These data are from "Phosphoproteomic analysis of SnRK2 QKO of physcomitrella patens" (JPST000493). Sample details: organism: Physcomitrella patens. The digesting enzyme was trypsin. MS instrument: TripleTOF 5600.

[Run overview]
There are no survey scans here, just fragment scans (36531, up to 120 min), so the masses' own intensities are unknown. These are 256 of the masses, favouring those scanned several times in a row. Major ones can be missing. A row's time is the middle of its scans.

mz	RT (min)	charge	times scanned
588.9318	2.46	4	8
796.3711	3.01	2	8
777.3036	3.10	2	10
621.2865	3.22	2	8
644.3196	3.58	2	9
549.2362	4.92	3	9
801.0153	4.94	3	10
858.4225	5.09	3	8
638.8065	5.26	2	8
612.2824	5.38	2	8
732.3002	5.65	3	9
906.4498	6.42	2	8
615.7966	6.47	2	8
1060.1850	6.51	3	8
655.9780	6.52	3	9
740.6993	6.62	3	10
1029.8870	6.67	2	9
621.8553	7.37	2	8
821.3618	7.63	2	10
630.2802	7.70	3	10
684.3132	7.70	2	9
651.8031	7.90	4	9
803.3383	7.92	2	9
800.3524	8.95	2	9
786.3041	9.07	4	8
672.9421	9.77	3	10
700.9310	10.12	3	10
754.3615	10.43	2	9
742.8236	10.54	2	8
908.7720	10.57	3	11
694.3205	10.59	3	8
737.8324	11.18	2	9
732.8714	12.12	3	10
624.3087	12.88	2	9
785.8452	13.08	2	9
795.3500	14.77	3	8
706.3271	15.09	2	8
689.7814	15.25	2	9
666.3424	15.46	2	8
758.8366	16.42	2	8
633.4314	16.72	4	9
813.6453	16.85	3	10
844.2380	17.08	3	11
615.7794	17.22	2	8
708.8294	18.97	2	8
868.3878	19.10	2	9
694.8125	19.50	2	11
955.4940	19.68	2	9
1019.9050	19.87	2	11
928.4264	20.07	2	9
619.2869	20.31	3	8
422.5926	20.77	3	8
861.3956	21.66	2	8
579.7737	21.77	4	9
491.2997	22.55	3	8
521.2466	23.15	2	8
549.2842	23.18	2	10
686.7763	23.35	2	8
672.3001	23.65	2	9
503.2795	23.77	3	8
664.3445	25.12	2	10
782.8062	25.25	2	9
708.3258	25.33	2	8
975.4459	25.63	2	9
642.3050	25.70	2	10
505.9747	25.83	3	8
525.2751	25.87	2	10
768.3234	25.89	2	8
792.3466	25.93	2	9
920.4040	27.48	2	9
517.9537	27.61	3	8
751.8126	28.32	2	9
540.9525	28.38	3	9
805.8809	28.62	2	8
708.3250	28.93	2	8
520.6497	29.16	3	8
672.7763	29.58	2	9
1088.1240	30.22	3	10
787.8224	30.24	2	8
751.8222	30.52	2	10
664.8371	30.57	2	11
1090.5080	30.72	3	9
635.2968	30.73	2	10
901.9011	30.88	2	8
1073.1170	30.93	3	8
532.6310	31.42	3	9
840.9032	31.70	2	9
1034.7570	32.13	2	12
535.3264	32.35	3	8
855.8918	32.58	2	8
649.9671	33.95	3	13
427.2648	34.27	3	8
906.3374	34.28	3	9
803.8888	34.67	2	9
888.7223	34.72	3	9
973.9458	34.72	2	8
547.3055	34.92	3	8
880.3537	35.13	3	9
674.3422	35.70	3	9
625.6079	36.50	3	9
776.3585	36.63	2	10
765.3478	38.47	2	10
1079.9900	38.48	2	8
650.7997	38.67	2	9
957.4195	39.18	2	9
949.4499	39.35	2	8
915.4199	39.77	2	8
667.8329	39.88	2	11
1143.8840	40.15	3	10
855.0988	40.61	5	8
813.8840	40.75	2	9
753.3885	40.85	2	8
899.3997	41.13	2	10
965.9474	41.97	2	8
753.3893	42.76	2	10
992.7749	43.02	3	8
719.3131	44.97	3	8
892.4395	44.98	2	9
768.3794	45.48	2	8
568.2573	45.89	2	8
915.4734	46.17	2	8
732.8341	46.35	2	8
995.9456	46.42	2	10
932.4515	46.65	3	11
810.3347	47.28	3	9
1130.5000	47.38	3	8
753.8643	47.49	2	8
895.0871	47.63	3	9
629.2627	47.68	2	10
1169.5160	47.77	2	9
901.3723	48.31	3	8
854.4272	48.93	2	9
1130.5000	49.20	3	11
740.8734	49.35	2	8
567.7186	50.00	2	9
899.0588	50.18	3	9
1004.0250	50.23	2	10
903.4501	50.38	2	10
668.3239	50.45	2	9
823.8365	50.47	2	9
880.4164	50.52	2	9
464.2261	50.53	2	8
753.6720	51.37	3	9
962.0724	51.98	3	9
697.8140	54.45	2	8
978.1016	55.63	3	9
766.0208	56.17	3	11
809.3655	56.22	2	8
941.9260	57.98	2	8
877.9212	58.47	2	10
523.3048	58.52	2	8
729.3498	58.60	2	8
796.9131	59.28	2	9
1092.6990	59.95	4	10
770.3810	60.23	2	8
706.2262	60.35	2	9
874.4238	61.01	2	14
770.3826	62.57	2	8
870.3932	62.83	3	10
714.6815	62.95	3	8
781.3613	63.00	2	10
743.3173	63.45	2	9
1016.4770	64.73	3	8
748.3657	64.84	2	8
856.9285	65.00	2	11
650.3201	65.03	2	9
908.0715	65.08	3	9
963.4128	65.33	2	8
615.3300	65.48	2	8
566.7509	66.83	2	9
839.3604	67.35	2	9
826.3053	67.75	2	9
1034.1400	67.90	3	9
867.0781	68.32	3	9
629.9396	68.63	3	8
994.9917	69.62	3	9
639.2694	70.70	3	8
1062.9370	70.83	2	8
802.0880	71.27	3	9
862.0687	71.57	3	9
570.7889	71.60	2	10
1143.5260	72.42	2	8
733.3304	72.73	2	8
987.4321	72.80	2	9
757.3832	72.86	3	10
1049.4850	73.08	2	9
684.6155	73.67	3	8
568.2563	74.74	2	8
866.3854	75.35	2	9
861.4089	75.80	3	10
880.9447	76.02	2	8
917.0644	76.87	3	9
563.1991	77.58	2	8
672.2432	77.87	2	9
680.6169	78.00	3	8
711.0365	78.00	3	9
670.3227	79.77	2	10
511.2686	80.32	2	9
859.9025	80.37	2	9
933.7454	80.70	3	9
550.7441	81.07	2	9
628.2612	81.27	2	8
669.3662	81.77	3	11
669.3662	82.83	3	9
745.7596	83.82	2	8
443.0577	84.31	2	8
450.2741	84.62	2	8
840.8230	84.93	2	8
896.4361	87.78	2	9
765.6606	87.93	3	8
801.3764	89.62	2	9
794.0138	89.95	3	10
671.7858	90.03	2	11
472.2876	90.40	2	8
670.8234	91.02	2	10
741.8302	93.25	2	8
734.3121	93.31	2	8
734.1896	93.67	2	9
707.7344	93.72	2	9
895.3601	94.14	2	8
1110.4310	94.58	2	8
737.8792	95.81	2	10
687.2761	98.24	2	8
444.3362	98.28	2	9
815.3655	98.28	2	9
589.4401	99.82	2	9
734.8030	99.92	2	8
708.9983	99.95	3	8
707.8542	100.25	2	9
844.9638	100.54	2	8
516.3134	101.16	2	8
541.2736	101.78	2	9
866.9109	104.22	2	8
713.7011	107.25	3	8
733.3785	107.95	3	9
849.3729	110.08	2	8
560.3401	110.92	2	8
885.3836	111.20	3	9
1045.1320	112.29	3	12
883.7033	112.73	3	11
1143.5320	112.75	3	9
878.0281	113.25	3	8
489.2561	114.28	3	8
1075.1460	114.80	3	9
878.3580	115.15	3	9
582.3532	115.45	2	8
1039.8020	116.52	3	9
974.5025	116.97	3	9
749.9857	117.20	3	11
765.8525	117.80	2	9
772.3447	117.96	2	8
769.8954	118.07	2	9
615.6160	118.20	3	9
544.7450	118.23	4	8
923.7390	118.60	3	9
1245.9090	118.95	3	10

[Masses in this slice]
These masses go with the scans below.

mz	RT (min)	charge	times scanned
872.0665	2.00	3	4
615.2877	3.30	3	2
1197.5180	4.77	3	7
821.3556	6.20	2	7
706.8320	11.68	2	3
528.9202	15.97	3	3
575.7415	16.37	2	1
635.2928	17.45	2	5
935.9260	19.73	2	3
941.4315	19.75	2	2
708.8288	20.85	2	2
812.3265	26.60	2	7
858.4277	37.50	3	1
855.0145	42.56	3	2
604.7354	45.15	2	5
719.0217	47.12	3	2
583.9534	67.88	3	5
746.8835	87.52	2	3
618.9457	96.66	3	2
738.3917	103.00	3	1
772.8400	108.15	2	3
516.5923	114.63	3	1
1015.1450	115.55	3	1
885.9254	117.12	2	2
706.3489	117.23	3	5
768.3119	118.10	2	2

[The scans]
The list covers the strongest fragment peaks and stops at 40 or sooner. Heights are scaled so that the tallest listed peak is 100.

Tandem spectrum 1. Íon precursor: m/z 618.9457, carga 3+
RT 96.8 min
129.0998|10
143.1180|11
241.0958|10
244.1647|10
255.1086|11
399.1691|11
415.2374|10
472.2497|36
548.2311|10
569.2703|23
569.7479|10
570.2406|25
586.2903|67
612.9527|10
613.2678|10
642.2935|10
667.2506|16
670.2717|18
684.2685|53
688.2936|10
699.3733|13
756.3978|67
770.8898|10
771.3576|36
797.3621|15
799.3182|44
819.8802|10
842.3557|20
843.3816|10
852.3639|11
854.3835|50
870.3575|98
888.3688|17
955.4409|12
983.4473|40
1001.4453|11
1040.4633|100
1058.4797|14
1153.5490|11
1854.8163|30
Top candidate: ESAEDREALGLNGS(ph)QAK
Confidence: almost certain
Fragment matches:
415.2374: y4-H3PO4
472.2497: y5-H3PO4
586.2903: b11(2+)
612.9527: p-H2O(3+)
613.2678: p-NH3(3+)
667.2506: y6-NH3
670.2717: b6-H2O
684.2685: y6
688.2936: b6
699.3733: y7-H3PO4
756.3978: y8-H3PO4
770.8898: y15-H3PO4(2+)
797.3621: y7
799.3182: b7-H2O
819.8802: y15(2+)
854.3835: y8
870.3575: b8-H2O
888.3688: b8
983.4473: b9-H2O
1001.4453: b9
1040.4633: b10-H2O
1058.4797: b10
1153.5490: b11-H2O

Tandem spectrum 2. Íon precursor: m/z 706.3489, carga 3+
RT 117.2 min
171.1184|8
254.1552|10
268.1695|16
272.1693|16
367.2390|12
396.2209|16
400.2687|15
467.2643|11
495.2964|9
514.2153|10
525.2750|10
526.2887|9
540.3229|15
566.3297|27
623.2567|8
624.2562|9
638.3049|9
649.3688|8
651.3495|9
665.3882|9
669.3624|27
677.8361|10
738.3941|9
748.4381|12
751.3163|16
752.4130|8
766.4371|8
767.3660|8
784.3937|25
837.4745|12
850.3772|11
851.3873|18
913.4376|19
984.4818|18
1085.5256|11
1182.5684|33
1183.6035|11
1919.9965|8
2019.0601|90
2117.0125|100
Top candidate: VPAVQAVTAPTAEDEAS(ph)PRK
Confidence: almost certain
Fragment matches:
268.1695: b3
367.2390: b4
400.2687: y3
467.2643: internal PAVQA
495.2964: b5
514.2153: internal PTAED
540.3229: y5-H3PO4
566.3297: b6
638.3049: y5
665.3882: b7
669.3624: y6-H3PO4
677.8361: y13-H3PO4(2+)
748.4381: b8-H2O
766.4371: b8
767.3660: y14-H2O(2+)
784.3937: y7-H3PO4
837.4745: b9
913.4376: y8-H3PO4
984.4818: y9-H3PO4
1085.5256: y10-H3PO4
1182.5684: y11-H3PO4
1919.9965: y19-H3PO4

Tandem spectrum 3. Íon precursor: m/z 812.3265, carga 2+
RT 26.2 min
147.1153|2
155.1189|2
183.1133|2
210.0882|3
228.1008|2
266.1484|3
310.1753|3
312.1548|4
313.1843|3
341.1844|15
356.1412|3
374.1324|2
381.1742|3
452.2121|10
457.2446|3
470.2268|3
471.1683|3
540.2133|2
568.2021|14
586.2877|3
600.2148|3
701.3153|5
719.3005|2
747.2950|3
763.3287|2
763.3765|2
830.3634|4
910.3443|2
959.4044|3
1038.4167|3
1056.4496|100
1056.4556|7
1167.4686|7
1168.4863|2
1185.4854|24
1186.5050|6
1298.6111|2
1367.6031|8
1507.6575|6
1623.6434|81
Top candidate: ASS(ph)IEPEEDEFYK
Confidence: more likely than not
Other candidates: AS(ph)SIEPEEDEFYK, less likely
Fragment matches for the leading candidate:
147.1153: y1
228.1008: b3-H3PO4
310.1753: y2
341.1844: b4-H3PO4
457.2446: y3
470.2268: b5-H3PO4
568.2021: b5
586.2877: y4
600.2148: internal PEEDE
701.3153: y5
763.3287: p-H3PO4(2+)
830.3634: y6
959.4044: y7
1056.4496: y8
1167.4686: y9-H2O
1168.4863: y9-NH3
1185.4854: y9
1367.6031: y11-H3PO4
1623.6434: p

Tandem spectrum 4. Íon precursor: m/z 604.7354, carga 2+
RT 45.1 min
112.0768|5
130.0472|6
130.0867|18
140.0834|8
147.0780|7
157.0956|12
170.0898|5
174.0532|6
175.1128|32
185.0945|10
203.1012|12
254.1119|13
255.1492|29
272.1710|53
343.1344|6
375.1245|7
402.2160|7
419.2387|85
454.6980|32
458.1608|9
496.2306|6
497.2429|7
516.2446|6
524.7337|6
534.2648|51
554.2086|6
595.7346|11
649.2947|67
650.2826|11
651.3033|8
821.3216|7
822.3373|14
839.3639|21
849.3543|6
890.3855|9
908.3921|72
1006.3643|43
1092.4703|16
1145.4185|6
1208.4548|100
Top candidate: unassigned

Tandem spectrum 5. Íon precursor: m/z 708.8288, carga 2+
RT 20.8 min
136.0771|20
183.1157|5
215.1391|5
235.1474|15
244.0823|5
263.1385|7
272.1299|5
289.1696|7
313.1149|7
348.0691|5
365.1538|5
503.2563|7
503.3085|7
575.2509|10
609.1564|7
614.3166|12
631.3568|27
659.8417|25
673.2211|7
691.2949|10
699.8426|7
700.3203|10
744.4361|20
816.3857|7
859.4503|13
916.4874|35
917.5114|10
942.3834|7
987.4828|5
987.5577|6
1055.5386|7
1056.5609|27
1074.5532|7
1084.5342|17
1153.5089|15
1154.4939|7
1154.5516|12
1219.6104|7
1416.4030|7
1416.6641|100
Top candidate: VYS(ph)AGDIQTLNR
Confidence: almost certain
Fragment matches:
136.0771: imm. Y
215.1391: internal TL
235.1474: a2
263.1385: b2
272.1299: y2-NH3
575.2509: b6-H3PO4
614.3166: y5-NH3
631.3568: y5
659.8417: p-H3PO4(2+)
673.2211: b6
700.3203: p-NH3(2+)
744.4361: y6
816.3857: b8-H3PO4
859.4503: y7
916.4874: y8
1056.5609: y10-H3PO4
1219.6104: y11-H3PO4

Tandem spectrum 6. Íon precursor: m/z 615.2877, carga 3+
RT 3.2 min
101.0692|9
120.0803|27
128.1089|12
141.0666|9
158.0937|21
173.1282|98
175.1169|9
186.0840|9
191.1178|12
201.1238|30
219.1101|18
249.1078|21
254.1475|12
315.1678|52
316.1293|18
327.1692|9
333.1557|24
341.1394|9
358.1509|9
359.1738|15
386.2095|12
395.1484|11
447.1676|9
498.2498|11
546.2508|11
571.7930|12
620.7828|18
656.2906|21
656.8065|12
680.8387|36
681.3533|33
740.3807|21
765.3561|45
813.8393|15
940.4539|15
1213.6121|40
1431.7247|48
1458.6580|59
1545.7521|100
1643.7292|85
Top candidate: SINAFAANAEQS(ph)ATGRR
Confidence: about even
Other candidates: SINAFAANAEQSAT(ph)GRR, less likely
Fragment matches for the leading candidate:
120.0803: imm. F
158.0937: y1-NH3
173.1282: a2
175.1169: y1
201.1238: b2
315.1678: b3
333.1557: internal NAF
386.2095: b4
571.7930: y11-H3PO4(2+)
620.7828: y11(2+)
656.2906: y12(2+)
680.8387: y13-H3PO4(2+)
765.3561: y14(2+)
813.8393: y15-NH3(2+)
1213.6121: y12-H3PO4
1431.7247: y14-H3PO4
1458.6580: y13
1545.7521: y15-H3PO4
1643.7292: y15

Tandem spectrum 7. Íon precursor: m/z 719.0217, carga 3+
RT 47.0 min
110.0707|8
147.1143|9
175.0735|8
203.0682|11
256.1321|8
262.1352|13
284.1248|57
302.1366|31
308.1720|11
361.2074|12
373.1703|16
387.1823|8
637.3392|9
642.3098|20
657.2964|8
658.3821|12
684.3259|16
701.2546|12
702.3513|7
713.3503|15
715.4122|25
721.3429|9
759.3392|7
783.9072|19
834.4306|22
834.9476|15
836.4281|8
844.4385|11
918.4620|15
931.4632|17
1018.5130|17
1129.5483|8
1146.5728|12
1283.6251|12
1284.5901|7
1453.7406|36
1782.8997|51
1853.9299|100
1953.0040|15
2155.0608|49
Top candidate: DSVADTLGLHQSSEGPSLVDK
Confidence: almost certain
Fragment matches:
110.0707: imm. H
147.1143: y1
175.0735: a2
203.0682: b2
262.1352: y2
284.1248: b3-H2O
302.1366: b3
308.1720: internal GLH
361.2074: y3
373.1703: b4
642.3098: y12(2+)
658.3821: y6
684.3259: b7-H2O
713.3503: p-NH3(3+)
715.4122: y7
759.3392: b8
783.9072: y15(2+)
834.4306: y16(2+)
844.4385: y8
918.4620: y18-H2O(2+)
931.4632: y9
1018.5130: y10
1129.5483: y11-NH3
1146.5728: y11
1283.6251: y12
1453.7406: y14
1782.8997: y17
1853.9299: y18
1953.0040: y19
2155.0608: p

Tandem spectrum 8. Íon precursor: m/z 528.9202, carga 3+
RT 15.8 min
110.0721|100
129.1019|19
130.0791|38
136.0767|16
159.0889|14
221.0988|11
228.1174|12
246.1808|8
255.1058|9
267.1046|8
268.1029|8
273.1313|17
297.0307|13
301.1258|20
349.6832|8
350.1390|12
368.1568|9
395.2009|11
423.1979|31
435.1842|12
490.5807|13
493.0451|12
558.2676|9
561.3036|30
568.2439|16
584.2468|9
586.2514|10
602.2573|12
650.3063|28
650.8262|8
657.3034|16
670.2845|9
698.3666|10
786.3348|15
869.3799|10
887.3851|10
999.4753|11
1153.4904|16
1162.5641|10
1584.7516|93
Top candidate: DGLHYAETHEWVK
Confidence: almost certain
Fragment matches:
110.0721: imm. H
129.1019: y1-H2O
136.0767: imm. Y
159.0889: imm. W
246.1808: y2
349.6832: y5(2+)
368.1568: internal ETH
395.2009: a4
423.1979: b4
558.2676: a5
561.3036: y4
568.2439: b5-H2O
586.2514: b5
650.3063: y10(2+)
657.3034: b6
670.2845: b11(2+)
698.3666: y5
786.3348: b7
869.3799: b8-H2O
887.3851: b8
999.4753: y8
1153.4904: b10
1162.5641: y9

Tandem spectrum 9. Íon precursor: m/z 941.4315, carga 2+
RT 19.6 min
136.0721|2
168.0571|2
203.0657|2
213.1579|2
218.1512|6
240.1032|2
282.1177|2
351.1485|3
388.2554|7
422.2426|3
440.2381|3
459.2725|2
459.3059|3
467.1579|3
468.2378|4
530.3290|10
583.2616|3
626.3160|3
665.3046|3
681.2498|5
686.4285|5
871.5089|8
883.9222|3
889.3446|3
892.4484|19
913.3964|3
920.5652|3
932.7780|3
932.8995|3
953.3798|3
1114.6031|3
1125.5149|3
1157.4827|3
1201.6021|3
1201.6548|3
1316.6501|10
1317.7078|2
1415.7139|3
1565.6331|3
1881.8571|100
Top candidate: LAS(ph)DVDSNEGQGVAAAVAK
Confidence: almost certain
Fragment matches:
218.1512: y2
388.2554: y4
467.1579: b4
468.2378: b5-H3PO4
530.3290: y6
583.2616: b6-H3PO4
681.2498: b6
686.4285: y8
871.5089: y10
892.4484: p-H3PO4(2+)
913.3964: b9-H3PO4
1114.6031: y12
1201.6021: y13
1316.6501: y14
1415.7139: y15
1565.6331: b16
1881.8571: p

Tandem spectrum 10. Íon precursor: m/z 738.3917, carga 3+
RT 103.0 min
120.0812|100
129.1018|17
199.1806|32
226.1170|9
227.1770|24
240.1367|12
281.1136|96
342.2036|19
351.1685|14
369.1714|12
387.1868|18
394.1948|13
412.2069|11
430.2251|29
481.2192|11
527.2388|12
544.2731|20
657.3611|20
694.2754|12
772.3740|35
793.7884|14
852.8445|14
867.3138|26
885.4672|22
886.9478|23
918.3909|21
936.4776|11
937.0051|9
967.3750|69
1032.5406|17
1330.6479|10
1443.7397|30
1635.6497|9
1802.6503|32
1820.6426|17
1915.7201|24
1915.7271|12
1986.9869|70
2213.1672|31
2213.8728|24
Top candidate: LIDVSNKPQWFLDINPEGK
Confidence: almost certain
Fragment matches:
120.0812: imm. F
129.1018: y1-H2O
199.1806: a2
226.1170: internal PQ
227.1770: b2
342.2036: b3
430.2251: y4
527.2388: y5-NH3
544.2731: y5
657.3611: y6
772.3740: y7
885.4672: y8
886.9478: y15(2+)
936.4776: y16(2+)
1032.5406: y9
1443.7397: y12
1986.9869: y17
2213.1672: p

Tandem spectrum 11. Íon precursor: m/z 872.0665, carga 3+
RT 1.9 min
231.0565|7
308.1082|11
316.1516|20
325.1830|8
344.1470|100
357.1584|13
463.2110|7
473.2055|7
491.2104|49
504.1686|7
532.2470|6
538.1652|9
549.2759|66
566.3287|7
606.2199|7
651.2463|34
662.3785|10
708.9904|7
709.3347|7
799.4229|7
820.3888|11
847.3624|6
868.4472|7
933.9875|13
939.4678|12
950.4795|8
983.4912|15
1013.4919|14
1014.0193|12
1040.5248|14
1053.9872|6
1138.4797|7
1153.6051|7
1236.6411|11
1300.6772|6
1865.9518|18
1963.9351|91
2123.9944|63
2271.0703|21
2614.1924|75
Top candidate: DDLFC(cam)PVQGAIM(ox)ITAS(ph)HLPYNR
Confidence: almost certain
Fragment matches:
308.1082: internal FC(cam)
316.1516: a3
344.1470: b3
357.1584: internal C(cam)PV
473.2055: b4-H2O
491.2104: b4
532.2470: y4-NH3
549.2759: y4
566.3287: internal PVQGAI
651.2463: b5
799.4229: y6
820.3888: y14(2+)
847.3624: b7
868.4472: y7-H3PO4
939.4678: y8-H3PO4
1013.4919: y18-H3PO4(2+)
1040.5248: y9-H3PO4
1053.9872: y18-NH3(2+)
1153.6051: y10-H3PO4
1865.9518: y17-H3PO4
1963.9351: y17
2123.9944: y18
2271.0703: y19
2614.1924: p

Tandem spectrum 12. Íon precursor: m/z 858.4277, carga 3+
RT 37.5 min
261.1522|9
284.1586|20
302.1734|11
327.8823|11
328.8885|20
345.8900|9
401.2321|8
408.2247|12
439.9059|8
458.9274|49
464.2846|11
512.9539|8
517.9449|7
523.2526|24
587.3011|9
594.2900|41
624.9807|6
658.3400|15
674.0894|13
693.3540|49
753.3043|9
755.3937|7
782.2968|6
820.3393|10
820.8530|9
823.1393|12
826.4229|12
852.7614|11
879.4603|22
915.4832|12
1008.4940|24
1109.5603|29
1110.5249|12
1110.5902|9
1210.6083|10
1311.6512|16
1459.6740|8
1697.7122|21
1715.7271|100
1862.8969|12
Top candidate: TSLVDAASVASLM(ox)TTTESVVADFNK
Confidence: almost certain
Fragment matches:
261.1522: y2
284.1586: b3-H2O
302.1734: b3
401.2321: b4
408.2247: y3
523.2526: y4
587.3011: b6
594.2900: y5
658.3400: b7
693.3540: y6
826.4229: b9-H2O
852.7614: p-NH3(3+)
879.4603: y8
915.4832: b10
1008.4940: y9
1109.5603: y10
1210.6083: y11
1311.6512: y12
1862.8969: b19-H2O

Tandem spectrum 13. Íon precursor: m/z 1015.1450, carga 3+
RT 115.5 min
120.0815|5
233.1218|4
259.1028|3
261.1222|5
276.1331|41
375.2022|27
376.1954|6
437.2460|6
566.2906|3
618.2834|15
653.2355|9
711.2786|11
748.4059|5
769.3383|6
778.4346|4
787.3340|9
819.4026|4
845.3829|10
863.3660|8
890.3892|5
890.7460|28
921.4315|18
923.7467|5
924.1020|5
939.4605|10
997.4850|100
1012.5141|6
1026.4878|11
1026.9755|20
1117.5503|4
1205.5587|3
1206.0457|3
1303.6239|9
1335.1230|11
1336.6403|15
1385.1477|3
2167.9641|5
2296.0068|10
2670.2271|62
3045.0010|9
Top candidate: FQVPYLEDPNTGAAM(ox)FESHDIVEYVR
Confidence: highly likely
Fragment matches:
120.0815: imm. F
259.1028: b2-NH3
276.1331: b2
375.2022: b3
437.2460: y3
566.2906: y4
618.2834: b5-NH3
748.4059: b6
778.4346: y6
1012.5141: y8-H2O
1026.4878: y18(2+)
1117.5503: y9
1335.1230: y23(2+)
2296.0068: y20

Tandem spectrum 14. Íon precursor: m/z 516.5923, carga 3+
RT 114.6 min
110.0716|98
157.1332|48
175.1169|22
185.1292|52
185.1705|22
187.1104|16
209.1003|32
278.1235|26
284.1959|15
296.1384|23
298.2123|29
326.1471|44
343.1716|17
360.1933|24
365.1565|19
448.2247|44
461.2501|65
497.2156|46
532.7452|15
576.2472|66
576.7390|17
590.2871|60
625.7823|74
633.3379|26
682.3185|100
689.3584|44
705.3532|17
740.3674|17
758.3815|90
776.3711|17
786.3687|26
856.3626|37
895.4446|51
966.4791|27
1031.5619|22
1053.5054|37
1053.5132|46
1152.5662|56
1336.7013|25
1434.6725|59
Top candidate: IAIVSAHS(ph)VETGQR
Confidence: almost certain
Fragment matches:
110.0716: imm. H
157.1332: a2
175.1169: y1
185.1292: b2
278.1235: internal SAH-H2O
284.1959: internal AIV
296.1384: internal SAH
298.2123: b3
343.1716: y3-NH3
360.1933: y3
448.2247: y8-H3PO4(2+)
461.2501: y4
497.2156: y8(2+)
576.2472: y10(2+)
590.2871: y5
625.7823: y11(2+)
633.3379: y12-H3PO4(2+)
682.3185: y12(2+)
689.3584: y6
758.3815: y7-H3PO4
856.3626: y7
895.4446: y8-H3PO4
966.4791: y9-H3PO4
1053.5054: y10-H3PO4
1152.5662: y11-H3PO4
1336.7013: y13-H3PO4
1434.6725: y13

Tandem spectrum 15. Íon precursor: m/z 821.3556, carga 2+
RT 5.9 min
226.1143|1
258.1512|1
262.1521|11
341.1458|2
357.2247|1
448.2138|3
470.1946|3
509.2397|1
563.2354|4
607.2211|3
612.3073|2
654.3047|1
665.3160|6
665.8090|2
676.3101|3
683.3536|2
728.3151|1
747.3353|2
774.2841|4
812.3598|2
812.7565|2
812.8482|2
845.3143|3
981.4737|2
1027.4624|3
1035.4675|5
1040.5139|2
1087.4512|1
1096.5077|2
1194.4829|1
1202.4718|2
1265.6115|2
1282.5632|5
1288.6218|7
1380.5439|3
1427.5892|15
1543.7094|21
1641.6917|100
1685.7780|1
Top candidate: ADS(ph)PRPFLDDADSR
Confidence: highly likely
Fragment matches:
262.1521: y2
448.2138: y4
509.2397: b5-H3PO4
563.2354: y5
607.2211: b5
728.3151: y12(2+)
981.4737: b9-H3PO4
1035.4675: y9
1096.5077: b10-H3PO4
1194.4829: b10
1282.5632: b12-H3PO4
1288.6218: y11
1380.5439: b12
1641.6917: p

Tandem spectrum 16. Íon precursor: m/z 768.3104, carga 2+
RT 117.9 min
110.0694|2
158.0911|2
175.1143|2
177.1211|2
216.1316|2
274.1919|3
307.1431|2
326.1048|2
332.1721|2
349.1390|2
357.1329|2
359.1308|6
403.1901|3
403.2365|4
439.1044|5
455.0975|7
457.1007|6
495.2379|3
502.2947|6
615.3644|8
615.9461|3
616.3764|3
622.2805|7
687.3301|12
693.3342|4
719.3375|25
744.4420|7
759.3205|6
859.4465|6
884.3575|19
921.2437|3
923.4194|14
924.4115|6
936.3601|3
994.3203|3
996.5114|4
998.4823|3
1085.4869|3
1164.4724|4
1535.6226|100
Top candidate: (pyro)-QNS(ph)M(ox)HDEIVEVR
Confidence: almost certain
Fragment matches:
110.0694: imm. H
158.0911: y1-NH3
274.1919: y2
403.2365: y3
502.2947: y4
719.3375: p-H3PO4(2+)
759.3205: p-H2O(2+)
859.4465: y7
921.2437: b7
936.3601: b8-H3PO4
996.5114: y8
1164.4724: b10-H3PO4
1535.6226: p

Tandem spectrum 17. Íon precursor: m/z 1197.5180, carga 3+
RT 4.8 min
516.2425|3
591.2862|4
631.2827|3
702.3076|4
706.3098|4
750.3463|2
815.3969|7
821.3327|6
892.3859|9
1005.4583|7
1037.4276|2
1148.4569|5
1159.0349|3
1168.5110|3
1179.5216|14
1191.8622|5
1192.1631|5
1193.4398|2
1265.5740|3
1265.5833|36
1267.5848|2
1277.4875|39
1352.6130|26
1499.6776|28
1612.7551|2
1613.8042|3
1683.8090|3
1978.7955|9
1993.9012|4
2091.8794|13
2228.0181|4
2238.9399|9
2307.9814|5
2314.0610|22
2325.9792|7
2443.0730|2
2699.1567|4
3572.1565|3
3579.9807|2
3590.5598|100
Top candidate: S(ph)NSFRDTM(ox)IEPPSYADAIFSPYLADDSNGSAR
Confidence: about even
Other candidates: SNS(ph)FRDTM(ox)IEPPSYADAIFSPYLADDSNGSAR, less likely; SNSFRDT(ph)M(ox)IEPPSYADAIFSPYLADDSNGSAR, less likely
Fragment matches for the leading candidate:
516.2425: internal PPSYA
591.2862: y6
706.3098: y7
750.3463: y14(2+)
821.3327: y8
892.3859: y9
1005.4583: y10
1037.4276: b18-H2O(2+)
1148.4569: b9
1168.5110: y11
1179.5216: b10-H3PO4
1191.8622: p-NH3(3+)
1265.5740: y12
1277.4875: b10
1352.6130: y13
1499.6776: y14
1612.7551: y15
1683.8090: y16
1978.7955: b17
1993.9012: b18-H3PO4
2091.8794: b18
2228.0181: b20-H3PO4
2238.9399: b19
2307.9814: b20-H2O
2314.0610: y22
2325.9792: b20
2443.0730: y23
2699.1567: b23
3590.5598: p

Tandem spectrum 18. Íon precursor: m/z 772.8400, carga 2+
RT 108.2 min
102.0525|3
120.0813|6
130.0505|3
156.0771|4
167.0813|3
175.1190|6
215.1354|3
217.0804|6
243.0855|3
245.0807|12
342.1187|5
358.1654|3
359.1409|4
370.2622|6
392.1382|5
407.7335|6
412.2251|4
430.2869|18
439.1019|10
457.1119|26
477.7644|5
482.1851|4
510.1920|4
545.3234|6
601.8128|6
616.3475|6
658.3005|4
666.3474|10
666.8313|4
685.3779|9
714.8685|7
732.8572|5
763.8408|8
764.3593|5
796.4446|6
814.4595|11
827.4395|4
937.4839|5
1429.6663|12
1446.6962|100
Top candidate: DEFTAS(ph)PTADVRR
Confidence: almost certain
Fragment matches:
120.0813: imm. F
175.1190: y1
217.0804: a2
245.0807: b2
392.1382: b3
407.7335: y7(2+)
430.2869: y3
477.7644: y9-H3PO4(2+)
545.3234: y4
601.8128: y11-H3PO4(2+)
616.3475: y5
666.3474: y12-H3PO4(2+)
763.8408: p-H2O(2+)
796.4446: y7-H2O
814.4595: y7
1429.6663: y12

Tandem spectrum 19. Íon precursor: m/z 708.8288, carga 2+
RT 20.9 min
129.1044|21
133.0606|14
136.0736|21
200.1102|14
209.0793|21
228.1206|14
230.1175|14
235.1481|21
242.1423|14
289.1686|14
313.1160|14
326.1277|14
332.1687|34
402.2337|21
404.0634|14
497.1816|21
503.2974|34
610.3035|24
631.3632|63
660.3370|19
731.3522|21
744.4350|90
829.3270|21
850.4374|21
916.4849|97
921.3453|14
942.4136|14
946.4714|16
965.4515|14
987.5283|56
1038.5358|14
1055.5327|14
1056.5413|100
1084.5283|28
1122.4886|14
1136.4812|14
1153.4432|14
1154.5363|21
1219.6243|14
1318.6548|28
Same precursor as scan 5 and at about the same time. Recurring here: that scan's y5, y6 and y8.
Top candidate: VYS(ph)AGDIQTLNR
Confidence: almost certain
Fragment matches:
136.0736: imm. Y
230.1175: internal QT
235.1481: a2
289.1686: y2
332.1687: b3-H3PO4
503.2974: y4
610.3035: y11-H3PO4(2+)
631.3632: y5
744.4350: y6
916.4849: y8
987.5283: y9
1056.5413: y10-H3PO4
1154.5363: y10
1219.6243: y11-H3PO4

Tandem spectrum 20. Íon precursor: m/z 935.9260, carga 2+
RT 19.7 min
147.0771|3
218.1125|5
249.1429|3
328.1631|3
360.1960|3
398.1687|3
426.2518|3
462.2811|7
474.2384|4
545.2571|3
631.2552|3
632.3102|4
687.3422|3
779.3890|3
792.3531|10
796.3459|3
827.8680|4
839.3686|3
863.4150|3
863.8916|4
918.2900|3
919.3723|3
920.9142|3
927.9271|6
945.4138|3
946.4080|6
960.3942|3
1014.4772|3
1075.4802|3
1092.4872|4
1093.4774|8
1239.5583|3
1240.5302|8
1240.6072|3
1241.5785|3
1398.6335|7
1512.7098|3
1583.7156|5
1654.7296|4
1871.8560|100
Top candidate: AVSGEKDEEFFSANAAAQ
Confidence: highly likely
Fragment matches:
147.0771: y1
218.1125: y2
474.2384: y5
545.2571: y6
632.3102: y7
687.3422: b7
945.4138: b9
1092.4872: b10
1239.5583: b11

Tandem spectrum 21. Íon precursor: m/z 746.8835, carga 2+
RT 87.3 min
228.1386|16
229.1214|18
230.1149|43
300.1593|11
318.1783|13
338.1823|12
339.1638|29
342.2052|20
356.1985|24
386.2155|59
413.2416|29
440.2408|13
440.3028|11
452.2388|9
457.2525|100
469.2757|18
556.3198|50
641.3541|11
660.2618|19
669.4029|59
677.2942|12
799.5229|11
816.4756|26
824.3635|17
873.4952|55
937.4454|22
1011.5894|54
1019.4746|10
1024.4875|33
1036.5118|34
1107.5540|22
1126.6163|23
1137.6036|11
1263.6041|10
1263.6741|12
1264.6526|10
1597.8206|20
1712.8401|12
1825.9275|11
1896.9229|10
Top candidate: QVQIC(triox)GFLVARPN
Confidence: highly likely
Fragment matches:
228.1386: b2
230.1149: y2
338.1823: b3-H2O
339.1638: b3-NH3
356.1985: b3
386.2155: y3
457.2525: y4
469.2757: b4
556.3198: y5
660.2618: b6-NH3
669.4029: y6
677.2942: b6
816.4756: y7
824.3635: b7
873.4952: y8
937.4454: b8
1019.4746: b9-NH3
1024.4875: y9
1036.5118: b9
1107.5540: b10
1263.6741: b11

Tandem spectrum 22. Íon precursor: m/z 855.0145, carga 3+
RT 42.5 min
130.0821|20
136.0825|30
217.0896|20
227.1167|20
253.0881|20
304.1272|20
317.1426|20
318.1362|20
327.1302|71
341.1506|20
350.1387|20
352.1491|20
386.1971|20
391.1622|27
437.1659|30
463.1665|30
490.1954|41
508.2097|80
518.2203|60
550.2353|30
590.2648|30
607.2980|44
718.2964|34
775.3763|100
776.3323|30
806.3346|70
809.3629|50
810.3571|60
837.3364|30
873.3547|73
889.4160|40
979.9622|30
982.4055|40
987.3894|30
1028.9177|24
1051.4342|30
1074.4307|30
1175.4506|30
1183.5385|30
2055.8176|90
Top candidate: GEYSAPGFTDAEYTSNPAGGS(ph)YNK
Confidence: highly likely
Fragment matches:
350.1387: b3
352.1491: internal YTS
437.1659: b4
490.1954: b5-H2O
508.2097: b5
775.3763: y8-H3PO4
873.3547: y8
889.4160: y9-H3PO4
987.3894: y9
1074.4307: y10
1175.4506: y11
2055.8176: y19

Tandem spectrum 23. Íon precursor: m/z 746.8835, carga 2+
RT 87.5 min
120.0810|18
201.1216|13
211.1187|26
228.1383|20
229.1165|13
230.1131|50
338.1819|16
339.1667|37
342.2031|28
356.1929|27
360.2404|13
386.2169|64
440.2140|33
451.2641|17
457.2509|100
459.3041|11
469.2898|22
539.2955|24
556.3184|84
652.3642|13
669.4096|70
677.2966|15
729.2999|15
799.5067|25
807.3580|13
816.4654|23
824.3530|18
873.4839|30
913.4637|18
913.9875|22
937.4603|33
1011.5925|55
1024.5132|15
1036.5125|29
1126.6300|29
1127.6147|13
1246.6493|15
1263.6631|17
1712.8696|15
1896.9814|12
The same precursor as scan 21 and at about the same time. Shared peaks include scan 21's b11, y2, y3, y4, y5, y6, y7 and y8.
Top candidate: QVQIC(triox)GFLVARPN
Confidence: highly likely
Fragment matches:
120.0810: imm. F
228.1383: b2
230.1131: y2
338.1819: b3-H2O
339.1667: b3-NH3
356.1929: b3
386.2169: y3
451.2641: b4-H2O
457.2509: y4
539.2955: y5-NH3
556.3184: y5
669.4096: y6
677.2966: b6
816.4654: y7
824.3530: b7
873.4839: y8
937.4603: b8
1036.5125: b9
1246.6493: b11-NH3
1263.6631: b11

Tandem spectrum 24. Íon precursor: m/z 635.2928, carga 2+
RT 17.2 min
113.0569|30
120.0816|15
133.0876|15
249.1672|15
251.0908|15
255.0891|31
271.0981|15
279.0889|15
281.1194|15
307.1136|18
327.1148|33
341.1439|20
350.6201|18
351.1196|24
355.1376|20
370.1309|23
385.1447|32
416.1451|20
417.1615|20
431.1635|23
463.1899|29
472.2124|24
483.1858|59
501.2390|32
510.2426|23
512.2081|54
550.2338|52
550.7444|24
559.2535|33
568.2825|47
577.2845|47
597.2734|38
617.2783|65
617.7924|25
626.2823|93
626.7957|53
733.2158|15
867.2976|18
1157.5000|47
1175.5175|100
Top candidate: unidentified

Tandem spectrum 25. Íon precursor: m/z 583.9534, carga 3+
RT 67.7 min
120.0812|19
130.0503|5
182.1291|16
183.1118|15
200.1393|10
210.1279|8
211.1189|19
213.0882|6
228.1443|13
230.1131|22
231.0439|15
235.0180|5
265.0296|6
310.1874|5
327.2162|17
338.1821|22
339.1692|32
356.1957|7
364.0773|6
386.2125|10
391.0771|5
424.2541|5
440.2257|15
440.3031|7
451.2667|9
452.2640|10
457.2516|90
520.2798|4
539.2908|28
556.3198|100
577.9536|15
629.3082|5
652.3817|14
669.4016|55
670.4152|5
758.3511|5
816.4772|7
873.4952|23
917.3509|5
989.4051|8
Compared with scan 21, this peptide measures about 257.09 Da heavier. Shared peaks include scan 21's b3, y2, y3, y4, y5, y6, y7 and y8.
Top candidate: QVQIC(gsh)GFLVARPN
Confidence: highly likely
Fragment matches:
120.0812: imm. F
200.1393: a2
210.1279: b2-H2O
213.0882: y2-NH3
228.1443: internal AR
230.1131: y2
327.2162: internal VAR
338.1821: b3-H2O
339.1692: b3-NH3
356.1957: b3
386.2125: y3
440.2257: y4-NH3
451.2667: b4-H2O
457.2516: y4
539.2908: y5-NH3
556.3198: y5
577.9536: p-H2O(3+)
652.3817: y6-NH3
669.4016: y6
816.4772: y7
873.4952: y8
917.3509: b6-NH3

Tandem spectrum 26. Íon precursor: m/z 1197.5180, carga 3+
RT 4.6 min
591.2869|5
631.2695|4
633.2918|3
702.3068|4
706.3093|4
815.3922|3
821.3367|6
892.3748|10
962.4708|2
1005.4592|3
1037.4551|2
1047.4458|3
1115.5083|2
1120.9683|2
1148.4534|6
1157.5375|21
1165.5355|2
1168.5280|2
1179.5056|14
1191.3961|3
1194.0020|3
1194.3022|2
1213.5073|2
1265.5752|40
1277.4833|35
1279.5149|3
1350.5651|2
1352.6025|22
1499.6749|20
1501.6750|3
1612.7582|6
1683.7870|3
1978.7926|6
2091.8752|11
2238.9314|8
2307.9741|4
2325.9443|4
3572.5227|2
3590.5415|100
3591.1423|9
Top candidate: S(ph)NSFRDTM(ox)IEPPSYADAIFSPYLADDSNGSAR
Confidence: about even
Other candidates: SNS(ph)FRDTM(ox)IEPPSYADAIFSPYLADDSNGSAR, less likely; SNSFRDT(ph)M(ox)IEPPSYADAIFSPYLADDSNGSAR, less likely
Fragment matches for the leading candidate:
591.2869: y6
631.2695: internal PPSYAD
633.2918: y12(2+)
706.3093: y7
821.3367: y8
892.3748: y9
1005.4592: y10
1148.4534: b9
1157.5375: y22(2+)
1168.5280: y11
1179.5056: b10-H3PO4
1265.5752: y12
1277.4833: b10
1352.6025: y13
1499.6749: y14
1612.7582: y15
1683.7870: y16
1978.7926: b17
2091.8752: b18
2238.9314: b19
2307.9741: b20-H2O
2325.9443: b20
3590.5415: p

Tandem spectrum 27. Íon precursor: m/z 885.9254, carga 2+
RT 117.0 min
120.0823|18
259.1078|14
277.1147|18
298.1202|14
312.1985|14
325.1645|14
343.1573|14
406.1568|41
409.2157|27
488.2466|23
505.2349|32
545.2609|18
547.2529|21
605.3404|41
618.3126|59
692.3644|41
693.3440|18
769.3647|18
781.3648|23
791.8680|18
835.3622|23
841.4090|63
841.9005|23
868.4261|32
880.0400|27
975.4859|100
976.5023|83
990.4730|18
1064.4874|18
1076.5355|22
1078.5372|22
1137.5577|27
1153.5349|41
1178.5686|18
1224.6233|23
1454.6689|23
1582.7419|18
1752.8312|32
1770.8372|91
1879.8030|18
Top candidate: EFEVIYNELTDTQVA
Confidence: almost certain
Fragment matches:
120.0823: imm. F
259.1078: b2-H2O
277.1147: b2
406.1568: b3
505.2349: b4
618.3126: b5
781.3648: b6
990.4730: y9
1137.5577: b9
1153.5349: y10
1454.6689: b12
1582.7419: b13
1770.8372: p

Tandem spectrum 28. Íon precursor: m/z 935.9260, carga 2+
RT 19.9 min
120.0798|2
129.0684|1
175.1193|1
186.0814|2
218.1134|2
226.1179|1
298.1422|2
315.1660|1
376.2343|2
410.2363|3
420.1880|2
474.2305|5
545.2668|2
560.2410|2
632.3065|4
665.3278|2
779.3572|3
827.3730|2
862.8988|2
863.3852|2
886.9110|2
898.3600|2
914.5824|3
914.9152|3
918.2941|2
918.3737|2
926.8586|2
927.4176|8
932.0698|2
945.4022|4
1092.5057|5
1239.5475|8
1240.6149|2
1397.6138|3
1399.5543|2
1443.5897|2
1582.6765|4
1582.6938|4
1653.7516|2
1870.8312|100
The same precursor as scan 20 and at about the same time. Shared peaks include that scan's b9, b10, b11, y2, y5, y6 and y7.
Top candidate: AVSGEKDEEFFSANAAAQ
Confidence: almost certain
Fragment matches:
120.0798: imm. F
218.1134: y2
315.1660: b4
420.1880: internal FSAN
474.2305: y5
545.2668: y6
632.3065: y7
779.3572: y8
827.3730: b16(2+)
862.8988: b17(2+)
927.4176: p-NH3(2+)
945.4022: b9
1092.5057: b10
1239.5475: b11
1397.6138: b13
1582.6938: b15
1653.7516: b16

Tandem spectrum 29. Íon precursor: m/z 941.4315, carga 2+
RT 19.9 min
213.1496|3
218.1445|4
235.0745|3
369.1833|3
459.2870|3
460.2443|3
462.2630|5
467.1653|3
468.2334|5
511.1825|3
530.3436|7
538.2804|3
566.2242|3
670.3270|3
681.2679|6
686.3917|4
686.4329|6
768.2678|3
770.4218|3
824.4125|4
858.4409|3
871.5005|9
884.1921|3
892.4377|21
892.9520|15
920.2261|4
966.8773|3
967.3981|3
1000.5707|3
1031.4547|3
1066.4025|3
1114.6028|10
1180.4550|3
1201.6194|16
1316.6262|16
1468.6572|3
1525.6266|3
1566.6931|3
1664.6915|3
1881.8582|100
Same precursor as scan 9 and at about the same time. Recurring here: that scan's y8, y10, y12, y13 and y14.
Top candidate: LAS(ph)DVDSNEGQGVAAAVAK
Confidence: highly likely
Fragment matches:
369.1833: b4-H3PO4
459.2870: y5
566.2242: b5
686.4329: y8
768.2678: b7
871.5005: y10
892.4377: p-H3PO4(2+)
1114.6028: y12
1201.6194: y13
1316.6262: y14
1664.6915: b17
1881.8582: p

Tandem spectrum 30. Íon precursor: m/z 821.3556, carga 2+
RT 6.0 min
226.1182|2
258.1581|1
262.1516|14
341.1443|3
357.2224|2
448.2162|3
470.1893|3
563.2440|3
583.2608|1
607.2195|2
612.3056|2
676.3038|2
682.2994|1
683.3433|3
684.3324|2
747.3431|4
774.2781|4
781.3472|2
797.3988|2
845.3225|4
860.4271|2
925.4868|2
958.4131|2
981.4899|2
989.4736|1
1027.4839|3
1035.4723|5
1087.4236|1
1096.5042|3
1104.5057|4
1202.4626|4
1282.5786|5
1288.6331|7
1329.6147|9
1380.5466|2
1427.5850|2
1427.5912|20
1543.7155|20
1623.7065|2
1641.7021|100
Same precursor as scan 15 and at about the same time. Shared peaks include scan 15's b5, b12, y2, y4, y5, y9 and y11.
Top candidate: ADS(ph)PRPFLDDADSR
Confidence: highly likely
Fragment matches:
262.1516: y2
448.2162: y4
563.2440: y5
607.2195: b5
981.4899: b9-H3PO4
1035.4723: y9
1096.5042: b10-H3PO4
1282.5786: b12-H3PO4
1288.6331: y11
1380.5466: b12
1641.7021: p

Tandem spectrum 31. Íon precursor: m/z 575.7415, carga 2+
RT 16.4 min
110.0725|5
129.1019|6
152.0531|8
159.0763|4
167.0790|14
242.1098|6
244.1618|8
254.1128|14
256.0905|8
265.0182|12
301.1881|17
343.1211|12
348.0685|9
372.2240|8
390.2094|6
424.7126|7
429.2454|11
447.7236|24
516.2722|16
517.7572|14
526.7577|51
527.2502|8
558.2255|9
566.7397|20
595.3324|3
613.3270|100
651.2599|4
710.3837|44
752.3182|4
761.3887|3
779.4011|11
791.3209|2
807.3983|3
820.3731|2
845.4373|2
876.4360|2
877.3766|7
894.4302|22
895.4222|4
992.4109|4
Top candidate: GTDS(ph)PPSGAGPK
Confidence: almost certain
Fragment matches:
129.1019: y1-H2O
159.0763: b2
244.1618: y2
256.0905: b3-H2O
301.1881: y3
343.1211: b4-H3PO4
372.2240: y4
390.2094: y9-H3PO4(2+)
429.2454: y5
447.7236: y10-H3PO4(2+)
516.2722: y6
526.7577: p-H3PO4(2+)
566.7397: p-H2O(2+)
613.3270: y7
710.3837: y8
752.3182: b9-H3PO4
779.4011: y9-H3PO4
877.3766: y9
894.4302: y10-H3PO4
992.4109: y10

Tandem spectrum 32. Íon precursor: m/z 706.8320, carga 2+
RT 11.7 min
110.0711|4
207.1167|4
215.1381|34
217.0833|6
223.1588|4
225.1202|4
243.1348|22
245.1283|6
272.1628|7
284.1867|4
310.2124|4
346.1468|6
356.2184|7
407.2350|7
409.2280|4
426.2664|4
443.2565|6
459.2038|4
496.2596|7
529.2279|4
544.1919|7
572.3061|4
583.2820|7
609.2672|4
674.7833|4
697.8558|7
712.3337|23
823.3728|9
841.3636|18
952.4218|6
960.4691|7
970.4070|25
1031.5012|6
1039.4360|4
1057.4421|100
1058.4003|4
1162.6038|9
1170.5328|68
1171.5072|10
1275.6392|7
Top candidate: EIISEEESSFSR
Confidence: almost certain
Fragment matches:
215.1381: a2
217.0833: internal SE
225.1202: b2-H2O
243.1348: b2
245.1283: y2-NH3
356.2184: b3
443.2565: b4
496.2596: y4
529.2279: y9(2+)
583.2820: y5
712.3337: y6
823.3728: y7-H2O
841.3636: y7
970.4070: y8
1039.4360: y9-H2O
1057.4421: y9
1170.5328: y10

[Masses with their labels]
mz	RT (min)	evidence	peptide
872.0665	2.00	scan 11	DDLFC(cam)PVQGAIM(ox)ITAS(ph)HLPYNR
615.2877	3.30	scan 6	SINAFAANAEQS(ph)ATGRR (site uncertain)
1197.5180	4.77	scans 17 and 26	S(ph)NSFRDTM(ox)IEPPSYADAIFSPYLADDSNGSAR (site uncertain)
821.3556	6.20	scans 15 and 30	ADS(ph)PRPFLDDADSR
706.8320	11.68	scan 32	EIISEEESSFSR
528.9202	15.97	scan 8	DGLHYAETHEWVK
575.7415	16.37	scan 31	GTDS(ph)PPSGAGPK
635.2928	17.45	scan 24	unknown
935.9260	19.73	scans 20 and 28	AVSGEKDEEFFSANAAAQ
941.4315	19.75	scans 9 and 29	LAS(ph)DVDSNEGQGVAAAVAK
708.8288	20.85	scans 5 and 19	VYS(ph)AGDIQTLNR
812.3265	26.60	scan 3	ASS(ph)IEPEEDEFYK (site uncertain)
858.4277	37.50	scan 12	TSLVDAASVASLM(ox)TTTESVVADFNK
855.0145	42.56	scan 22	GEYSAPGFTDAEYTSNPAGGS(ph)YNK
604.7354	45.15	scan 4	unknown
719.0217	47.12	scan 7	DSVADTLGLHQSSEGPSLVDK
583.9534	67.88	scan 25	QVQIC(gsh)GFLVARPN
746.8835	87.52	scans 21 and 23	QVQIC(triox)GFLVARPN
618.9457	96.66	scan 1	ESAEDREALGLNGS(ph)QAK
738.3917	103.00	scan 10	LIDVSNKPQWFLDINPEGK
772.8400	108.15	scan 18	DEFTAS(ph)PTADVRR
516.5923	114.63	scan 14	IAIVSAHS(ph)VETGQR
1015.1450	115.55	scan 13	FQVPYLEDPNTGAAM(ox)FESHDIVEYVR
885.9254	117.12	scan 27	EFEVIYNELTDTQVA
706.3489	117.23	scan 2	VPAVQAVTAPTAEDEAS(ph)PRK
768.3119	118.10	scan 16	(pyro)-QNS(ph)M(ox)HDEIVEVR